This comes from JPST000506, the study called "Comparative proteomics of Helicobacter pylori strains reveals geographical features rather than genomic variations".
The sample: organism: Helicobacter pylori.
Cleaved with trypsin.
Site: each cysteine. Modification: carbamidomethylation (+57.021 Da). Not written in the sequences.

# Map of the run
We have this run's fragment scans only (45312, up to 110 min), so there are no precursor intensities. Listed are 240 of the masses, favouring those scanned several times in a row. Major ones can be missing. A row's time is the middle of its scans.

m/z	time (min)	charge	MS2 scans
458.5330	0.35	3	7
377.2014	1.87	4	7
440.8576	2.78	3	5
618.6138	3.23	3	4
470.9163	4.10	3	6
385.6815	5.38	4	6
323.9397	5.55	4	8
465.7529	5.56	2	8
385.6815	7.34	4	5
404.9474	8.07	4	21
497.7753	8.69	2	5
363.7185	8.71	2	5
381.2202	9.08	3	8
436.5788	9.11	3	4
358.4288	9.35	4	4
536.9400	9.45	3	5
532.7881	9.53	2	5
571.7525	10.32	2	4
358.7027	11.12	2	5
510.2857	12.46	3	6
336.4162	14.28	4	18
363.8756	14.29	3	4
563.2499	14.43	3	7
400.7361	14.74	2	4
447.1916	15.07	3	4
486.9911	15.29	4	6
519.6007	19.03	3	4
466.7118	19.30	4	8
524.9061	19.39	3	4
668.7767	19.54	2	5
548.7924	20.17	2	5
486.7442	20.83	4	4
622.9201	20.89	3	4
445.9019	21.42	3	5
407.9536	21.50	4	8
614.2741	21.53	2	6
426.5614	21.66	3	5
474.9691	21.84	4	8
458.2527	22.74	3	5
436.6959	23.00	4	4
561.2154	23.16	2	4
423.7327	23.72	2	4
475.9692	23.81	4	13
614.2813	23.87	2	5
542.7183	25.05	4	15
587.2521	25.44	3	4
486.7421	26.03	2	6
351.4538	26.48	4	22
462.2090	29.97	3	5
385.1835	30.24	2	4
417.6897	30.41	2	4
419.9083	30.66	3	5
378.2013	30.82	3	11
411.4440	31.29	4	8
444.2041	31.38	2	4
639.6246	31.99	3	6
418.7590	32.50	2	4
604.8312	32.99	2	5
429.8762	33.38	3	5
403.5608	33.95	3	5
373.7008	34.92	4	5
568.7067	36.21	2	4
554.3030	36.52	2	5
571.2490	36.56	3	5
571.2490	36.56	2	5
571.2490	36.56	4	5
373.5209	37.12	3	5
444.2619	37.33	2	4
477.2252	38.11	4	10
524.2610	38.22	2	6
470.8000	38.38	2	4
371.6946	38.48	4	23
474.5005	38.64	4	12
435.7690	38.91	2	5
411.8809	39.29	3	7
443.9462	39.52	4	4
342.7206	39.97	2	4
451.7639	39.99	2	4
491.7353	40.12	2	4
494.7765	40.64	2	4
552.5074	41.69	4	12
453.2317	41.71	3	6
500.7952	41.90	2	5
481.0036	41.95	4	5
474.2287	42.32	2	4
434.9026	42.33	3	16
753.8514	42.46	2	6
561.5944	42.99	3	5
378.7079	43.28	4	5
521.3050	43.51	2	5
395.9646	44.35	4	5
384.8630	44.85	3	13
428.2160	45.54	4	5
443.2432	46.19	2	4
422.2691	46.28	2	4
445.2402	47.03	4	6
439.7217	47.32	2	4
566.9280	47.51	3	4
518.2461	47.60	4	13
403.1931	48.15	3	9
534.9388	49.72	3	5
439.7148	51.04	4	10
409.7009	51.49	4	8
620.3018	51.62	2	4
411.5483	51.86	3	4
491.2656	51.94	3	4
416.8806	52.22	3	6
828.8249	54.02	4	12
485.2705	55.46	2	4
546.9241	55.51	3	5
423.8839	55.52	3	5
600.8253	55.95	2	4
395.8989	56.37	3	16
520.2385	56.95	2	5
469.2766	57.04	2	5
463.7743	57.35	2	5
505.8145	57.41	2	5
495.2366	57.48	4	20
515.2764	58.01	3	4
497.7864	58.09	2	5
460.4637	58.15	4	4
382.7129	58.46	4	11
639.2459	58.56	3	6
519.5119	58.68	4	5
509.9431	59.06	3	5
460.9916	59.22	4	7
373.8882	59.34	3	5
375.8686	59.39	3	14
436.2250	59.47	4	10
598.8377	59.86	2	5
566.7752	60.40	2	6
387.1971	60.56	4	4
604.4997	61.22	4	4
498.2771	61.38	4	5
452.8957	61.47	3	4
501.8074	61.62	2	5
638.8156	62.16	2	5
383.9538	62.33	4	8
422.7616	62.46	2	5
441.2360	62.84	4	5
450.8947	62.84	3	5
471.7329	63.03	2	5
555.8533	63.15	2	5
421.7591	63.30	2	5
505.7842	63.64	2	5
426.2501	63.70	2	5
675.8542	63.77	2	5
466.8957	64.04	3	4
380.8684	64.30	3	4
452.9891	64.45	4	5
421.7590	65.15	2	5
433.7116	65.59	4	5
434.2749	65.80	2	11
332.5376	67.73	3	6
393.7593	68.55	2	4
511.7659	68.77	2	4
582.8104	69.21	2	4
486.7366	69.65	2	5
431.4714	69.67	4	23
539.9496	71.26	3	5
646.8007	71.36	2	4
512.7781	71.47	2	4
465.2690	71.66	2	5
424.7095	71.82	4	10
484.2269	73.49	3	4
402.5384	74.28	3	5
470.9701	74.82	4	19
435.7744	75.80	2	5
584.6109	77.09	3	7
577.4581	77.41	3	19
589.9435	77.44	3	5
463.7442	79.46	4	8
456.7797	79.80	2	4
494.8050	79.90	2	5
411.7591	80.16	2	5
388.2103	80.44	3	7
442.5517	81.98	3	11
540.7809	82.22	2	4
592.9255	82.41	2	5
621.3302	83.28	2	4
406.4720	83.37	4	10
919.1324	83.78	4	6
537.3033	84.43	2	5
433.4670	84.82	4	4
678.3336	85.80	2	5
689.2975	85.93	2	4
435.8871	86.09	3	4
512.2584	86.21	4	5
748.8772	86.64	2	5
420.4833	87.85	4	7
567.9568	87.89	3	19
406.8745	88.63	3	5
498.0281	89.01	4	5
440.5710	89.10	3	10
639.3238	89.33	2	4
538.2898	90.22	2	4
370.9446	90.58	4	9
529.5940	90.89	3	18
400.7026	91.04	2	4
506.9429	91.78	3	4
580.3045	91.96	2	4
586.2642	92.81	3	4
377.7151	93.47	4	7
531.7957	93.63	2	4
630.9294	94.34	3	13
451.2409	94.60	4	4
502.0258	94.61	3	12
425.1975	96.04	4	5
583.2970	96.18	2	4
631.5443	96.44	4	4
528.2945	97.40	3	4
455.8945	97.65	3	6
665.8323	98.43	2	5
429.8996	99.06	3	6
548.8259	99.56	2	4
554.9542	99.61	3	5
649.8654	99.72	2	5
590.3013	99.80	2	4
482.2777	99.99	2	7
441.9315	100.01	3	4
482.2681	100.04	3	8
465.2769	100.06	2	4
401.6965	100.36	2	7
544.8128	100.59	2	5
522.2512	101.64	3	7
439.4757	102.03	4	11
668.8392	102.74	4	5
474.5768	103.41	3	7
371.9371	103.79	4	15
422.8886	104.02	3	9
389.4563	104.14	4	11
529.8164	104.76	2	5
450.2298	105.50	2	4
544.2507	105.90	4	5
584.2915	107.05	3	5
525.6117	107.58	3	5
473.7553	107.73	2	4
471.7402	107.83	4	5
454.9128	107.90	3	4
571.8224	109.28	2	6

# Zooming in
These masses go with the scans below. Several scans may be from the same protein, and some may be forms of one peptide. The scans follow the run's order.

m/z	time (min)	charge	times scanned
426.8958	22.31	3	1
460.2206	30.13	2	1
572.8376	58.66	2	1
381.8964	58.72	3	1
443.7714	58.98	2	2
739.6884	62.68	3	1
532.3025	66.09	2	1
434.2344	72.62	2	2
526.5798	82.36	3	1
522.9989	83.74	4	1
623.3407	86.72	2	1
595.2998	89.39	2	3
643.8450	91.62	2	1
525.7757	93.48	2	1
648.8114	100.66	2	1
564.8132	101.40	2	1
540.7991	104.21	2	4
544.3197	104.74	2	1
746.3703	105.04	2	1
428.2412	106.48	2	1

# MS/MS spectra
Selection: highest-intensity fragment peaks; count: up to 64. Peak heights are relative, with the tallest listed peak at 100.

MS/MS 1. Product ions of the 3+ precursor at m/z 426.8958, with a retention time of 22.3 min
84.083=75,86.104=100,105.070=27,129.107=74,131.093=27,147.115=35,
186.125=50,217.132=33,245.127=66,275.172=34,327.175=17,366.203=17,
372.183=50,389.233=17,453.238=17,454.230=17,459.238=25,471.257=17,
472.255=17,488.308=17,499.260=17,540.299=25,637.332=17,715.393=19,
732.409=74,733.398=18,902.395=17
Annotation: none
Likeliest peptide: unidentified

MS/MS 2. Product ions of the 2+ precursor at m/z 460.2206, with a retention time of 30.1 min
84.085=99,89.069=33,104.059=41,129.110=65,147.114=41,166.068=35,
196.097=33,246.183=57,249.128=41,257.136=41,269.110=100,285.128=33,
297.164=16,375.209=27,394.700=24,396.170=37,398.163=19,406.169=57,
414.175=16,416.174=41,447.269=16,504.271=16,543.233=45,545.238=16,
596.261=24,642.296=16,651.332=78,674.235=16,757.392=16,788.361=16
Annotation:
| m/z | ion |
|---|---|
| 269.110 | b2 |
| 651.332 | y5 |
| 246.183 | y2 |
| 147.114 | y1 |
| 416.174 | b3 |
| 394.700 | y6^2 |
| 398.163 | b3-18 |
| 504.271 | y4 |
Likeliest peptide: MHFEEVK [fairly confident, 95%]
From: Transketolase (tkt, A0A7K1NYU6)

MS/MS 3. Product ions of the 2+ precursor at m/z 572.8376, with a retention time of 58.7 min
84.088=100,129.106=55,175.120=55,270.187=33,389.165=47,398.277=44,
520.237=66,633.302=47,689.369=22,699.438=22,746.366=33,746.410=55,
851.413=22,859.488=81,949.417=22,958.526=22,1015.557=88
Annotation:
| m/z | ion |
|---|---|
| 1015.557 | y9 |
| 859.488 | y7 |
| 520.237 | y4 |
| 175.120 | y1 |
| 746.410 | y6 |
| 389.165 | y3-17 |
| 633.302 | y5 |
| 398.277 | b4 |
Likeliest peptide: KGVILINCAR isolated at M+1 [tentative, 50%] or KGVILLNCAR isolated at M+1 [tentative, 50%]
Mass alone cannot separate the I and L versions.
From: D-3-phosphoglycerate dehydrogenase (F7218_05910, A0A1Q9G2Z5)

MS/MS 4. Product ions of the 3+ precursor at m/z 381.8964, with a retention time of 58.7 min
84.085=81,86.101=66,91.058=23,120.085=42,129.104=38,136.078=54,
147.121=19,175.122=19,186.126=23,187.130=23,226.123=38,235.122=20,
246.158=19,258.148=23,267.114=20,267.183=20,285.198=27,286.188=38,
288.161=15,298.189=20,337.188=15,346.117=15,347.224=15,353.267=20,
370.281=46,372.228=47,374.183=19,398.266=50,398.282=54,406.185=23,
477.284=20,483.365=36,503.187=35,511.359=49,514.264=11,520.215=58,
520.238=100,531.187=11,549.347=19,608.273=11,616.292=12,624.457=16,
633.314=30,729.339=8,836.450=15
Annotation:
| m/z | ion |
|---|---|
| 520.238 | y4 |
| 398.282 | b4 |
| 511.359 | b5 |
| 633.314 | y5 |
| 285.198 | b3 |
| 186.126 | b2 |
| 406.185 | y3 |
| 267.183 | b3-18 |
| 175.122 | y1 |
| 246.158 | y2 |
| 624.457 | b6 |
| 616.292 | y5-17 |
Likeliest peptide: KGVILINCAR [tentative, 50%] or KGVILLNCAR [tentative, 50%]
Mass alone cannot separate the I and L versions.
From: D-3-phosphoglycerate dehydrogenase (F7218_05910, A0A1Q9G2Z5)

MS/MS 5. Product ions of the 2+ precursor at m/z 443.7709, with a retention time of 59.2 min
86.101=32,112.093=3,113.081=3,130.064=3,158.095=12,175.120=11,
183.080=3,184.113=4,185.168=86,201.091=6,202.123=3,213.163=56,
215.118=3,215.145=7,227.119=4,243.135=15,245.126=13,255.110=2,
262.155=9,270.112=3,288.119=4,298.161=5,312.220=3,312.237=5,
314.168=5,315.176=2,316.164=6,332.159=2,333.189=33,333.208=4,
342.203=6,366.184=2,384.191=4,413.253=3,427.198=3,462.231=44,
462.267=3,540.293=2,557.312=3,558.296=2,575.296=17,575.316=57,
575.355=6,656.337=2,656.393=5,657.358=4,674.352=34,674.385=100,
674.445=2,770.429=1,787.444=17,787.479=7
Annotation:
| m/z | ion |
|---|---|
| 674.385 | y6 |
| 185.168 | a2 |
| 575.316 | y5 |
| 213.163 | b2 |
| 462.231 | y4 |
| 333.189 | y3 |
| 243.135 | internal IE |
| 245.126 | y2-17 |
| 158.095 | y1-17 |
| 175.120 | y1 |
| 262.155 | y2 |
| 787.479 | y7 |
| 342.203 | internal VIE |
| 316.164 | y3-17 |
| 657.358 | y6-17 |
| 288.119 | internal EAS |
| 270.112 | internal EAS-18 |
| 557.312 | y5-18 |
| 315.176 | y3-18 |
| 558.296 | y5-17 |
Likeliest peptide: VLVIEASR [confident, 99%]
From: Transketolase (tkt, A0A7K1NYU6)

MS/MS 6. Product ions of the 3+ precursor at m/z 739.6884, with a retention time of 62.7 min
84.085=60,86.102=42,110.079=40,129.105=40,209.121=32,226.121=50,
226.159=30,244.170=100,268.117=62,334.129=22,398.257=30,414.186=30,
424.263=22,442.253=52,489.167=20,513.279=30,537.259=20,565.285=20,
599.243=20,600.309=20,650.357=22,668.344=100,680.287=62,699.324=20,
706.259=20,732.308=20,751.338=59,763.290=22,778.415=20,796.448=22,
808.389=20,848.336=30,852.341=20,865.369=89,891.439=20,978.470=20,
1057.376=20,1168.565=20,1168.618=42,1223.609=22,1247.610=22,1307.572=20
Annotation:
| m/z | ion |
|---|---|
| 244.170 | y2 |
| 668.344 | y12-17^2 |
| 865.369 | b8 |
| 680.287 | b6 |
| 751.338 | b7 |
| 848.336 | b8-17 |
| 424.263 | y4-18 |
| 650.357 | y6-18 |
| 796.448 | y7 |
| 978.470 | b9 |
| 1168.565 | y10 |
| 1307.572 | b12 |
Likeliest peptide: KSSFDDANLAEENKPEPTPK [fairly confident, 90%]
From: Sialidase (F7218_04965, A0A7K1P0K0)

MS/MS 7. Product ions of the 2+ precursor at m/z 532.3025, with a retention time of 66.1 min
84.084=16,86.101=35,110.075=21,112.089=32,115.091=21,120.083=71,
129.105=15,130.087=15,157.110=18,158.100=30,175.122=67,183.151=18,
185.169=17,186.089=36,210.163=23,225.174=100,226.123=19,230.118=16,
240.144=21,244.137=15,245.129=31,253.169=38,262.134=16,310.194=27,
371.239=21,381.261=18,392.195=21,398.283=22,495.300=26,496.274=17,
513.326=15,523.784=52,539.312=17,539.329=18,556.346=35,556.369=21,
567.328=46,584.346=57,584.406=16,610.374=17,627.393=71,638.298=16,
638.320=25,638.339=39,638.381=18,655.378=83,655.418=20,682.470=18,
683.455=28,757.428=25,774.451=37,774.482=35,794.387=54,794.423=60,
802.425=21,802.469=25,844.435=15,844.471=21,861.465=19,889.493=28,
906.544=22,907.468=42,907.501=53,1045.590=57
Annotation:
| m/z | ion |
|---|---|
| 655.378 | b7 |
| 120.083 | immonium F |
| 627.393 | a7 |
| 175.122 | y1 |
| 794.423 | y8 |
| 584.346 | b6 |
| 907.501 | y9 |
| 523.784 | p-17^2 |
| 567.328 | b6-17 |
| 253.169 | b2-17 |
| 112.089 | immonium R-17 |
| 245.129 | y2-17 |
| 889.493 | b9 |
| 495.300 | b5-18 |
| 638.320 | y6 |
| 802.469 | b8 |
| 392.195 | y3-17 |
| 157.110 | y1-18 |
| 244.137 | y2-18 |
Likeliest peptide: RLGVSAAFSR [confident, 99%]
From: Valine--tRNA ligase (valS, P56000)

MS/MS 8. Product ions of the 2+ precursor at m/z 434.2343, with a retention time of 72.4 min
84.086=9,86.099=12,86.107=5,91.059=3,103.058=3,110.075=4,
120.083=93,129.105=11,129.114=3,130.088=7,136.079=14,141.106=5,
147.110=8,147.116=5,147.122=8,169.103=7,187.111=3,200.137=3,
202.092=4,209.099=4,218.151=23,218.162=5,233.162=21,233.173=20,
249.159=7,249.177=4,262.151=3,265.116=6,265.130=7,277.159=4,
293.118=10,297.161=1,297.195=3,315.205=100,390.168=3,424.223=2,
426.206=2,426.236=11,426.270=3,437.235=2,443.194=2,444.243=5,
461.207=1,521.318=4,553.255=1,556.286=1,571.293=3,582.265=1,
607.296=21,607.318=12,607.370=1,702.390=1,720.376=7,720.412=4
Annotation:
| m/z | ion |
|---|---|
| 315.205 | y3 |
| 120.083 | immonium F |
| 218.151 | y2 |
| 233.162 | a2 |
| 86.099 | immonium L/I |
| 607.318 | y5 |
| 426.236 | y4-18 |
| 130.088 | y1-17 |
| 444.243 | y4 |
| 297.195 | y3-18 |
| 390.168 | internal YEP |
| 424.223 | b3 |
| 702.390 | y6-18 |
| 461.207 | internal YEPA |
| 553.255 | b4 |
Likeliest peptide: FLYEPAK [fairly confident, 90%]
From: Sialidase (F7218_04965, A0A7K1P0K0)

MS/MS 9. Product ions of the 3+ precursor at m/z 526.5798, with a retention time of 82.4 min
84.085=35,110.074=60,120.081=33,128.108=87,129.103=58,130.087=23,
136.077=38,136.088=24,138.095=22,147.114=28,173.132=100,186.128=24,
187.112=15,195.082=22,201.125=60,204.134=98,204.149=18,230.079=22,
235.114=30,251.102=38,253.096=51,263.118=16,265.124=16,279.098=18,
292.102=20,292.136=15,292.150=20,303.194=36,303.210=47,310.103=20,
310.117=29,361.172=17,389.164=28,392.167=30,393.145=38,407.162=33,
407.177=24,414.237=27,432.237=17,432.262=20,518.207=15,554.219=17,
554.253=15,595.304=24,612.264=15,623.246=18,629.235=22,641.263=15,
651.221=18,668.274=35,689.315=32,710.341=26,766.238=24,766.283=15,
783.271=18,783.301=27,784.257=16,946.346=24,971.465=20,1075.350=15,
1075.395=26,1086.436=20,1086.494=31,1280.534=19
Annotation:
| m/z | ion |
|---|---|
| 173.132 | a2 |
| 204.134 | y2 |
| 110.074 | immonium H |
| 201.125 | b2 |
| 129.103 | y1-18 |
| 303.210 | y3 |
| 393.145 | internal NDY |
| 136.077 | immonium Y |
| 120.081 | immonium F |
| 689.315 | y12^2 |
| 1086.494 | y9 |
| 310.117 | internal GHD |
| 147.114 | y1 |
| 414.237 | y4-18 |
| 710.341 | y6 |
| 595.304 | y5 |
| 130.087 | y1-17 |
| 971.465 | y8 |
| 1280.534 | y11 |
| 432.237 | y4 |
| 612.264 | y10^2 |
| 187.112 | y2-17 |
Likeliest peptide: VTPGHDFNDYEVGK [confident, 99%]
From: Valine--tRNA ligase (valS, P56000)

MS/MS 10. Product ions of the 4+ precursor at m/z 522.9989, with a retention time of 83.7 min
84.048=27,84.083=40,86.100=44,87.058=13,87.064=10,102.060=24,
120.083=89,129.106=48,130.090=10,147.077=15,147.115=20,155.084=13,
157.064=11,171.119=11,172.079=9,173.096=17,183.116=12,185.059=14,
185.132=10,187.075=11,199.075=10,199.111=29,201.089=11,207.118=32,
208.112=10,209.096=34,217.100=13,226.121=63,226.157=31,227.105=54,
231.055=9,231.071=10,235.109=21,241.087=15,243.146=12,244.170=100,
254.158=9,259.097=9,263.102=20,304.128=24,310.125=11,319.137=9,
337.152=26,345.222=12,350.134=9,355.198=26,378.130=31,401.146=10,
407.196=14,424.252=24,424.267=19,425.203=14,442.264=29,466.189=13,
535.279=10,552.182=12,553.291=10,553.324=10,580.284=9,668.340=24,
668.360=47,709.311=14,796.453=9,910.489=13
Annotation:
| m/z | ion |
|---|---|
| 244.170 | y2 |
| 120.083 | immonium F |
| 668.360 | y6 |
| 378.130 | internal FDD |
| 442.264 | y4 |
| 355.198 | internal KPE |
| 304.128 | b3-18 |
| 424.252 | y4-18 |
| 668.340 | y12-17^2 |
| 147.115 | y1 |
| 147.077 | a2 |
| 425.203 | internal PEPT |
| 910.489 | y8 |
| 157.064 | b2-18 |
| 553.291 | y5-18 |
| 796.453 | y7 |
| 350.134 | internal SFD |
Likeliest peptide: SSFDDANLAEENKPEPTPK [fairly confident, 90%]
From: Sialidase (F7218_04965, A0A7K1P0K0)

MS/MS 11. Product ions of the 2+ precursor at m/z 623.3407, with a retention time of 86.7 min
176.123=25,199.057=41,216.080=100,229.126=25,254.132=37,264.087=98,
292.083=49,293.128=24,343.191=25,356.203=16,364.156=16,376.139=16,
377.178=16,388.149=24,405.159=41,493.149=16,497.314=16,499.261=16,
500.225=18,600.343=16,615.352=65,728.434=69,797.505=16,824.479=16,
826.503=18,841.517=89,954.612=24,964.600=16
Annotation:
| m/z | ion |
|---|---|
| 841.517 | y7 |
| 728.434 | y6 |
| 615.352 | y5 |
| 405.159 | b3 |
| 497.314 | internal LLNR |
Likeliest peptide: CMILLNRPTK [fairly confident, 90%]
From: ABC transporter ATP-binding protein (HGK51_07090, A0ABD7CF21)

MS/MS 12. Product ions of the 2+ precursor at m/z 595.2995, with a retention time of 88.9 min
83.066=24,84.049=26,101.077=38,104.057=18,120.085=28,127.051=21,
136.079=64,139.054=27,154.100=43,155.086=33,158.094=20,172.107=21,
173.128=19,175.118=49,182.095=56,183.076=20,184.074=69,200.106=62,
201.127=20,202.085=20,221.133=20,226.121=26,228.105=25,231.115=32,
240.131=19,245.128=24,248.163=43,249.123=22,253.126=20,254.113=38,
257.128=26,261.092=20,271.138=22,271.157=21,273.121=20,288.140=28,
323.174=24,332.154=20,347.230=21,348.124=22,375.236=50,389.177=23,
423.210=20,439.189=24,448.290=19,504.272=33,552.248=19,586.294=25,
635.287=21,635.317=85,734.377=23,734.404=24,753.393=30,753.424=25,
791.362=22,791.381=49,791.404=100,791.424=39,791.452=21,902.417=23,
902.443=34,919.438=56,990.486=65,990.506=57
Annotation:
| m/z | ion |
|---|---|
| 791.404 | y7 |
| 635.317 | y5 |
| 200.106 | b2 |
| 990.506 | y9 |
| 182.095 | b2-18 |
| 375.236 | y3 |
| 175.118 | y1 |
| 254.113 | b3-17 |
| 902.443 | y8-17 |
| 504.272 | y4 |
| 586.294 | p-18^2 |
| 439.189 | b5-17 |
| 734.377 | y6 |
| 902.417 | b9 |
| 271.138 | b3 |
| 348.124 | internal MES |
| 172.107 | a2 |
| 183.076 | b2-17 |
| 253.126 | b3-18 |
| 158.094 | y1-17 |
Likeliest peptide: QAAQGVMESLR [confident, 99%]
From: D-3-phosphoglycerate dehydrogenase (F7218_05910, A0A1Q9G2Z5)

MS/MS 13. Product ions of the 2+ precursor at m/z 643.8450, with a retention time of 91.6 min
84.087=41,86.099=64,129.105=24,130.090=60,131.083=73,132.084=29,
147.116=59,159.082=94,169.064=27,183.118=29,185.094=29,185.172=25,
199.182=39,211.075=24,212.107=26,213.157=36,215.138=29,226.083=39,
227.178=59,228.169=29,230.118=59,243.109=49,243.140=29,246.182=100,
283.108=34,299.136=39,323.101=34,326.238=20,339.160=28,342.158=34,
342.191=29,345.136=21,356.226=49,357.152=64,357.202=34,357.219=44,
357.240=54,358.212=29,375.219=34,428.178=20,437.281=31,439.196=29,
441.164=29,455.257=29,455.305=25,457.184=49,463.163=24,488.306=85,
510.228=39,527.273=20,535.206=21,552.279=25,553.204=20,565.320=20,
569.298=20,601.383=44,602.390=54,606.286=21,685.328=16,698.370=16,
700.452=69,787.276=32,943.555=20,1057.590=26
Annotation:
| m/z | ion |
|---|---|
| 246.182 | y2 |
| 488.306 | y4 |
| 131.083 | a2 |
| 700.452 | y6 |
| 86.099 | immonium L/I |
| 357.219 | y3-18 |
| 601.383 | y5 |
| 375.219 | y3 |
| 228.169 | y2-18 |
| 1057.590 | y9 |
| 212.107 | b3-18 |
| 943.555 | y8 |
Likeliest peptide: SAANN(+0.98)QVLIEVK [tentative, 45%] or SAANNQ(+0.98)VLIEVK [doubtful, 35%] or SAAN(+0.98)NQVLIEVK [doubtful, 15%]
Localization is not certain.
From: ABC transporter ATP-binding protein (HGK51_07090, A0ABD7CF21)

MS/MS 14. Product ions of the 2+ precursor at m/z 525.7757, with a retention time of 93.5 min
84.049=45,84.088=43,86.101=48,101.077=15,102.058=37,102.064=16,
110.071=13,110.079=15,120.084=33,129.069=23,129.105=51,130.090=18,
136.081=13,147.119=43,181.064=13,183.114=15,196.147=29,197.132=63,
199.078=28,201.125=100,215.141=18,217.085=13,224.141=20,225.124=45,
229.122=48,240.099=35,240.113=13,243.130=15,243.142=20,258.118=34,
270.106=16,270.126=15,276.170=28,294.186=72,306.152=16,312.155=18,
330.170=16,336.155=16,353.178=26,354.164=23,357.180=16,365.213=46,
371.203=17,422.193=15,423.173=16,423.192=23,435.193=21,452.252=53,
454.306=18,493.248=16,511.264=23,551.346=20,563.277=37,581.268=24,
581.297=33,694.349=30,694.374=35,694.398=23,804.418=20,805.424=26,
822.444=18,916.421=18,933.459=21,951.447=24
Annotation:
| m/z | ion |
|---|---|
| 201.125 | a2 |
| 294.186 | y2 |
| 452.252 | y4 |
| 229.122 | b2 |
| 365.213 | y3 |
| 563.277 | y5-18 |
| 694.374 | y6 |
| 120.084 | immonium F |
| 581.297 | y5 |
| 276.170 | y2-18 |
| 805.424 | y7-17 |
| 435.193 | internal ESAF |
| 933.459 | y8-18 |
| 804.418 | y7-18 |
| 312.155 | internal LES-18 |
| 822.444 | y7 |
| 330.170 | internal LES |
| 357.180 | b3 |
Likeliest peptide: VEQLESAFK [confident, 99%]
From: Sodium:proton antiporter (C2842_04980, A0AAC8SB45)

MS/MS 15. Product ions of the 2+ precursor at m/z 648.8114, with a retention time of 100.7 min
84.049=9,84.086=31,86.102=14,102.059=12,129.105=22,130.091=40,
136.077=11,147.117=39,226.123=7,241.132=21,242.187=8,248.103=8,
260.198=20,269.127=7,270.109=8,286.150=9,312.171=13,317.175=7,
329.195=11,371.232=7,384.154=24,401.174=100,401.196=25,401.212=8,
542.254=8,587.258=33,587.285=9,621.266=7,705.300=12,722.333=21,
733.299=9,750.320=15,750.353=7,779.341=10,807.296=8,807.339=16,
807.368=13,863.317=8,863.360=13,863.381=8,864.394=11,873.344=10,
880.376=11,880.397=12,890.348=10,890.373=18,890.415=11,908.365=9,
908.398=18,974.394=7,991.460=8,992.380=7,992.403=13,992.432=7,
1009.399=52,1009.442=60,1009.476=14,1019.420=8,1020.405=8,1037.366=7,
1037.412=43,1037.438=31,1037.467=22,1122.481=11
Annotation:
| m/z | ion |
|---|---|
| 401.174 | b3 |
| 1009.442 | a8 |
| 587.258 | b4 |
| 1037.438 | b8 |
| 384.154 | b3-17 |
| 260.198 | y2 |
| 890.373 | b7-18 |
| 908.398 | b7 |
| 807.339 | b6 |
| 750.320 | b5 |
| 880.397 | a7 |
| 136.077 | immonium Y |
| 733.299 | b5-17 |
| 286.150 | b2 |
| 242.187 | y2-18 |
| 1019.420 | b8-18 |
| 1020.405 | b8-17 |
| 269.127 | b2-17 |
| 371.232 | y3-18 |
Likeliest peptide: REDWYGTELK [confident, 99%]
From: D-3-phosphoglycerate dehydrogenase (F7218_05910, A0A1Q9G2Z5)

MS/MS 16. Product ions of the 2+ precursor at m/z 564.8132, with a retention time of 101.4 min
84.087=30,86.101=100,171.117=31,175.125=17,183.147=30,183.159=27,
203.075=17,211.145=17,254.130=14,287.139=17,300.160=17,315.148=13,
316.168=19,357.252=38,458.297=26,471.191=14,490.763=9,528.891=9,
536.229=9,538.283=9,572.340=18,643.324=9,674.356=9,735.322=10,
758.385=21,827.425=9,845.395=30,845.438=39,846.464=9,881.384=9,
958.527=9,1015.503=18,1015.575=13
Annotation:
| m/z | ion |
|---|---|
| 845.438 | y8 |
| 357.252 | y3 |
| 458.297 | y4 |
| 572.340 | y5 |
| 827.425 | y8-18 |
| 958.527 | y9 |
Likeliest peptide: LGLSDANTPIK [confident, 99%]
From: Endonuclease III (nth, A0A4Y4WSE6)

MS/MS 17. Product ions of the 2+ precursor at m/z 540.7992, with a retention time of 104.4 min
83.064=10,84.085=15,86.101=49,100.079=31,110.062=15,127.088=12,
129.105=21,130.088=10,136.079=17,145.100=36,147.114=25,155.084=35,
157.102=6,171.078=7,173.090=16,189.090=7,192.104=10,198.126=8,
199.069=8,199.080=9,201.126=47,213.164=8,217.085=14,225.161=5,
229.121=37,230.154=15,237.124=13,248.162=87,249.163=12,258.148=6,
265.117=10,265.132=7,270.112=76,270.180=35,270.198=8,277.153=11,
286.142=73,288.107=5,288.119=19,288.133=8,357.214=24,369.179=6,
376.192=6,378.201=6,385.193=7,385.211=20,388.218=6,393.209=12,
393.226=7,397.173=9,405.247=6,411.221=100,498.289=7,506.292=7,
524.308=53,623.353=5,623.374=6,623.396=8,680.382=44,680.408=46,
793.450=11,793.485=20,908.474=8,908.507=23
Annotation:
| m/z | ion |
|---|---|
| 411.221 | y3 |
| 248.162 | y2 |
| 270.112 | b3-18 |
| 286.142 | internal DLG |
| 524.308 | y4 |
| 680.408 | y6 |
| 145.100 | a2 |
| 155.084 | b2-18 |
| 270.180 | internal LGV |
| 147.114 | y1 |
| 908.507 | y8 |
| 793.485 | y7 |
| 385.211 | internal DLGV |
| 288.119 | b3 |
| 173.090 | b2 |
| 230.154 | y2-18 |
| 237.124 | internal YT-28 |
| 393.209 | y3-18 |
| 277.153 | internal IY |
| 265.117 | internal YT |
| 130.088 | y1-17 |
| 506.292 | y4-18 |
| 623.374 | y5 |
| 378.201 | internal IYT |
Likeliest peptide: ATDLGVIYTK [confident, 99%]
From: D-3-phosphoglycerate dehydrogenase (F7218_05910, A0A1Q9G2Z5)

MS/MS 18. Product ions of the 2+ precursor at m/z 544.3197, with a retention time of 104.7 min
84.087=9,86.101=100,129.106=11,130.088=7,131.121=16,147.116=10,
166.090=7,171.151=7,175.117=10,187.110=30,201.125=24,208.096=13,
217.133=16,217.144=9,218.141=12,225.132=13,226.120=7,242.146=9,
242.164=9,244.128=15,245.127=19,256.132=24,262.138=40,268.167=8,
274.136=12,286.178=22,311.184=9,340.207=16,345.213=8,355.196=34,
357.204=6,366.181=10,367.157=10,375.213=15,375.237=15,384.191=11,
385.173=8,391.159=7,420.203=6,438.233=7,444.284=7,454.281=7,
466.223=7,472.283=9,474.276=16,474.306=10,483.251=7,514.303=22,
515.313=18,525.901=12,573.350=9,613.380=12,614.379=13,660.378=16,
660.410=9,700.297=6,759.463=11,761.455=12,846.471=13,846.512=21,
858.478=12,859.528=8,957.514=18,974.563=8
Annotation:
| m/z | ion |
|---|---|
| 262.138 | y2 |
| 957.514 | y9-17 |
| 660.378 | y6 |
| 244.128 | y2-18 |
| 846.471 | y8 |
| 759.463 | y7 |
| 242.146 | b2 |
| 573.350 | y5 |
| 974.563 | y9 |
| 130.088 | y1-17 |
| 357.204 | y3-18 |
Likeliest peptide: IQSVSVVLDK [fairly confident, 90%]
From: Sodium:proton antiporter (C2842_04980, A0AAC8SB45)

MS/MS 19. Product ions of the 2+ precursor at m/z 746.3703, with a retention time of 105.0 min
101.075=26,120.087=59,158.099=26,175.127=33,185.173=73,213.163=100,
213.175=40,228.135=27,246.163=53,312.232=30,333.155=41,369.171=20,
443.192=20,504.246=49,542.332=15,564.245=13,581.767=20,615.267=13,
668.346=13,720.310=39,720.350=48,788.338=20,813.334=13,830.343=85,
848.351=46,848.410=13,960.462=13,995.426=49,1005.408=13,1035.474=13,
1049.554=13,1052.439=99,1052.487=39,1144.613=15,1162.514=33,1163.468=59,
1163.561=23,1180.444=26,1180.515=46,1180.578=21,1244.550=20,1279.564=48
Annotation:
| m/z | ion |
|---|---|
| 213.163 | b2 |
| 504.246 | y4 |
| 995.426 | y8 |
| 1180.515 | y10 |
| 333.155 | internal QGF |
| 720.310 | y6 |
| 1162.514 | y10-18 |
| 312.232 | b3 |
| 581.767 | y10-18^2 |
| 615.267 | y5-18 |
Likeliest peptide: VLVQGFQSEEEAR [fairly confident, 90%]
From: Probable endolytic peptidoglycan transglycosylase RlpA (rlpA, A0A7K1NZG0)

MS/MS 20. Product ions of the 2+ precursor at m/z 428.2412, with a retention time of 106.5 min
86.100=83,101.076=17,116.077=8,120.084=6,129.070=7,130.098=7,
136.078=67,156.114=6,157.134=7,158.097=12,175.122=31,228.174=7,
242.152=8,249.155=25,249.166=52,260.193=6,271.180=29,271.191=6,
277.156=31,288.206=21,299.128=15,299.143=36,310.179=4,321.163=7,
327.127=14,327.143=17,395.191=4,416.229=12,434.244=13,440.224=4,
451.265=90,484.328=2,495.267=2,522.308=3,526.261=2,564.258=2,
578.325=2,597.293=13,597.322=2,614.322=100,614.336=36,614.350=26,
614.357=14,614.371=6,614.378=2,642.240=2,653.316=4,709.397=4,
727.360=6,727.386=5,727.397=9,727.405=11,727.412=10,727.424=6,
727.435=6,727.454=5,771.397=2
Annotation:
| m/z | ion |
|---|---|
| 451.265 | y3 |
| 86.100 | immonium L/I |
| 136.078 | immonium Y |
| 614.336 | y4 |
| 175.122 | y1 |
| 271.180 | y2-17 |
| 288.206 | y2 |
| 597.293 | y4-17 |
| 434.244 | y3-17 |
| 158.097 | y1-17 |
| 727.412 | y5 |
| 242.152 | b3 |
| 129.070 | b2 |
| 440.224 | internal LYY |
Likeliest peptide: GALYYIR [confident, 99%]
From: Valine--tRNA ligase (valS, P56000)

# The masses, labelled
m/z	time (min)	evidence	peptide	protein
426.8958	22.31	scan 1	not assigned	-
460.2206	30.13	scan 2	MHFEEVK	tkt
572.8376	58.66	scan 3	KGVILINCAR isolated at M+1 (I or L uncertain)	D-3-phosphoglycerate dehydrogenase (A0A1Q9G2Z5)
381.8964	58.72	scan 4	KGVILINCAR (I or L uncertain)	D-3-phosphoglycerate dehydrogenase (A0A1Q9G2Z5)
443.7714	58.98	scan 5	VLVIEASR	tkt
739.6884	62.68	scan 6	KSSFDDANLAEENKPEPTPK	Sialidase (A0A7K1P0K0)
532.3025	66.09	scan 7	RLGVSAAFSR	valS
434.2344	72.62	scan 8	FLYEPAK	Sialidase (A0A7K1P0K0)
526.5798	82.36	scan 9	VTPGHDFNDYEVGK	valS
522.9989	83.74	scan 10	SSFDDANLAEENKPEPTPK	Sialidase (A0A7K1P0K0)
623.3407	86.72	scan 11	CMILLNRPTK	ABC transporter ATP-binding protein (A0ABD7CF21)
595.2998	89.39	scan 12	QAAQGVMESLR	D-3-phosphoglycerate dehydrogenase (A0A1Q9G2Z5)
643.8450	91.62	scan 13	SAANN(+0.98)QVLIEVK (site uncertain)	ABC transporter ATP-binding protein (A0ABD7CF21)
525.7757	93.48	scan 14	VEQLESAFK	Sodium:proton antiporter (A0AAC8SB45)
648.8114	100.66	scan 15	REDWYGTELK	D-3-phosphoglycerate dehydrogenase (A0A1Q9G2Z5)
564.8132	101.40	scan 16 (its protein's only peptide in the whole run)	LGLSDANTPIK	nth (rests on one peptide)
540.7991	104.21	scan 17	ATDLGVIYTK	D-3-phosphoglycerate dehydrogenase (A0A1Q9G2Z5)
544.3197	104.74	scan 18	IQSVSVVLDK	Sodium:proton antiporter (A0AAC8SB45)
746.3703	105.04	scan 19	VLVQGFQSEEEAR	rlpA
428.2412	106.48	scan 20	GALYYIR	valS

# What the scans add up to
- Scans 2 and 5: 2 peptides of Transketolase (tkt, A0A7K1NYU6). These scans cover residues 294-300 and 587-594 of its 641 residues.
- Scans 3, 4, 12, 15 and 17: 4 peptides of D-3-phosphoglycerate dehydrogenase (F7218_05910, A0A1Q9G2Z5). These scans cover residues 132-141, 180-189, 224-233 and 295-305 of its 524 residues.
- Scans 6, 8 and 10: 3 peptides of Sialidase (F7218_04965, A0A7K1P0K0). These scans cover residues 191-210 and 300-306 of its 321 residues.
- Scans 7, 9 and 20: 3 peptides of Valine--tRNA ligase (valS, P56000). These scans cover residues 139-148, 202-208 and 279-292 of its 874 residues.
- Scans 11 and 13: 2 peptides of ABC transporter ATP-binding protein (HGK51_07090, A0ABD7CF21). These scans cover residues 2-13 and 54-63 of its 261 residues.
- Scans 14 and 18: 2 peptides of Sodium:proton antiporter (C2842_04980, A0AAC8SB45). These scans cover residues 155-163 and 245-254 of its 359 residues.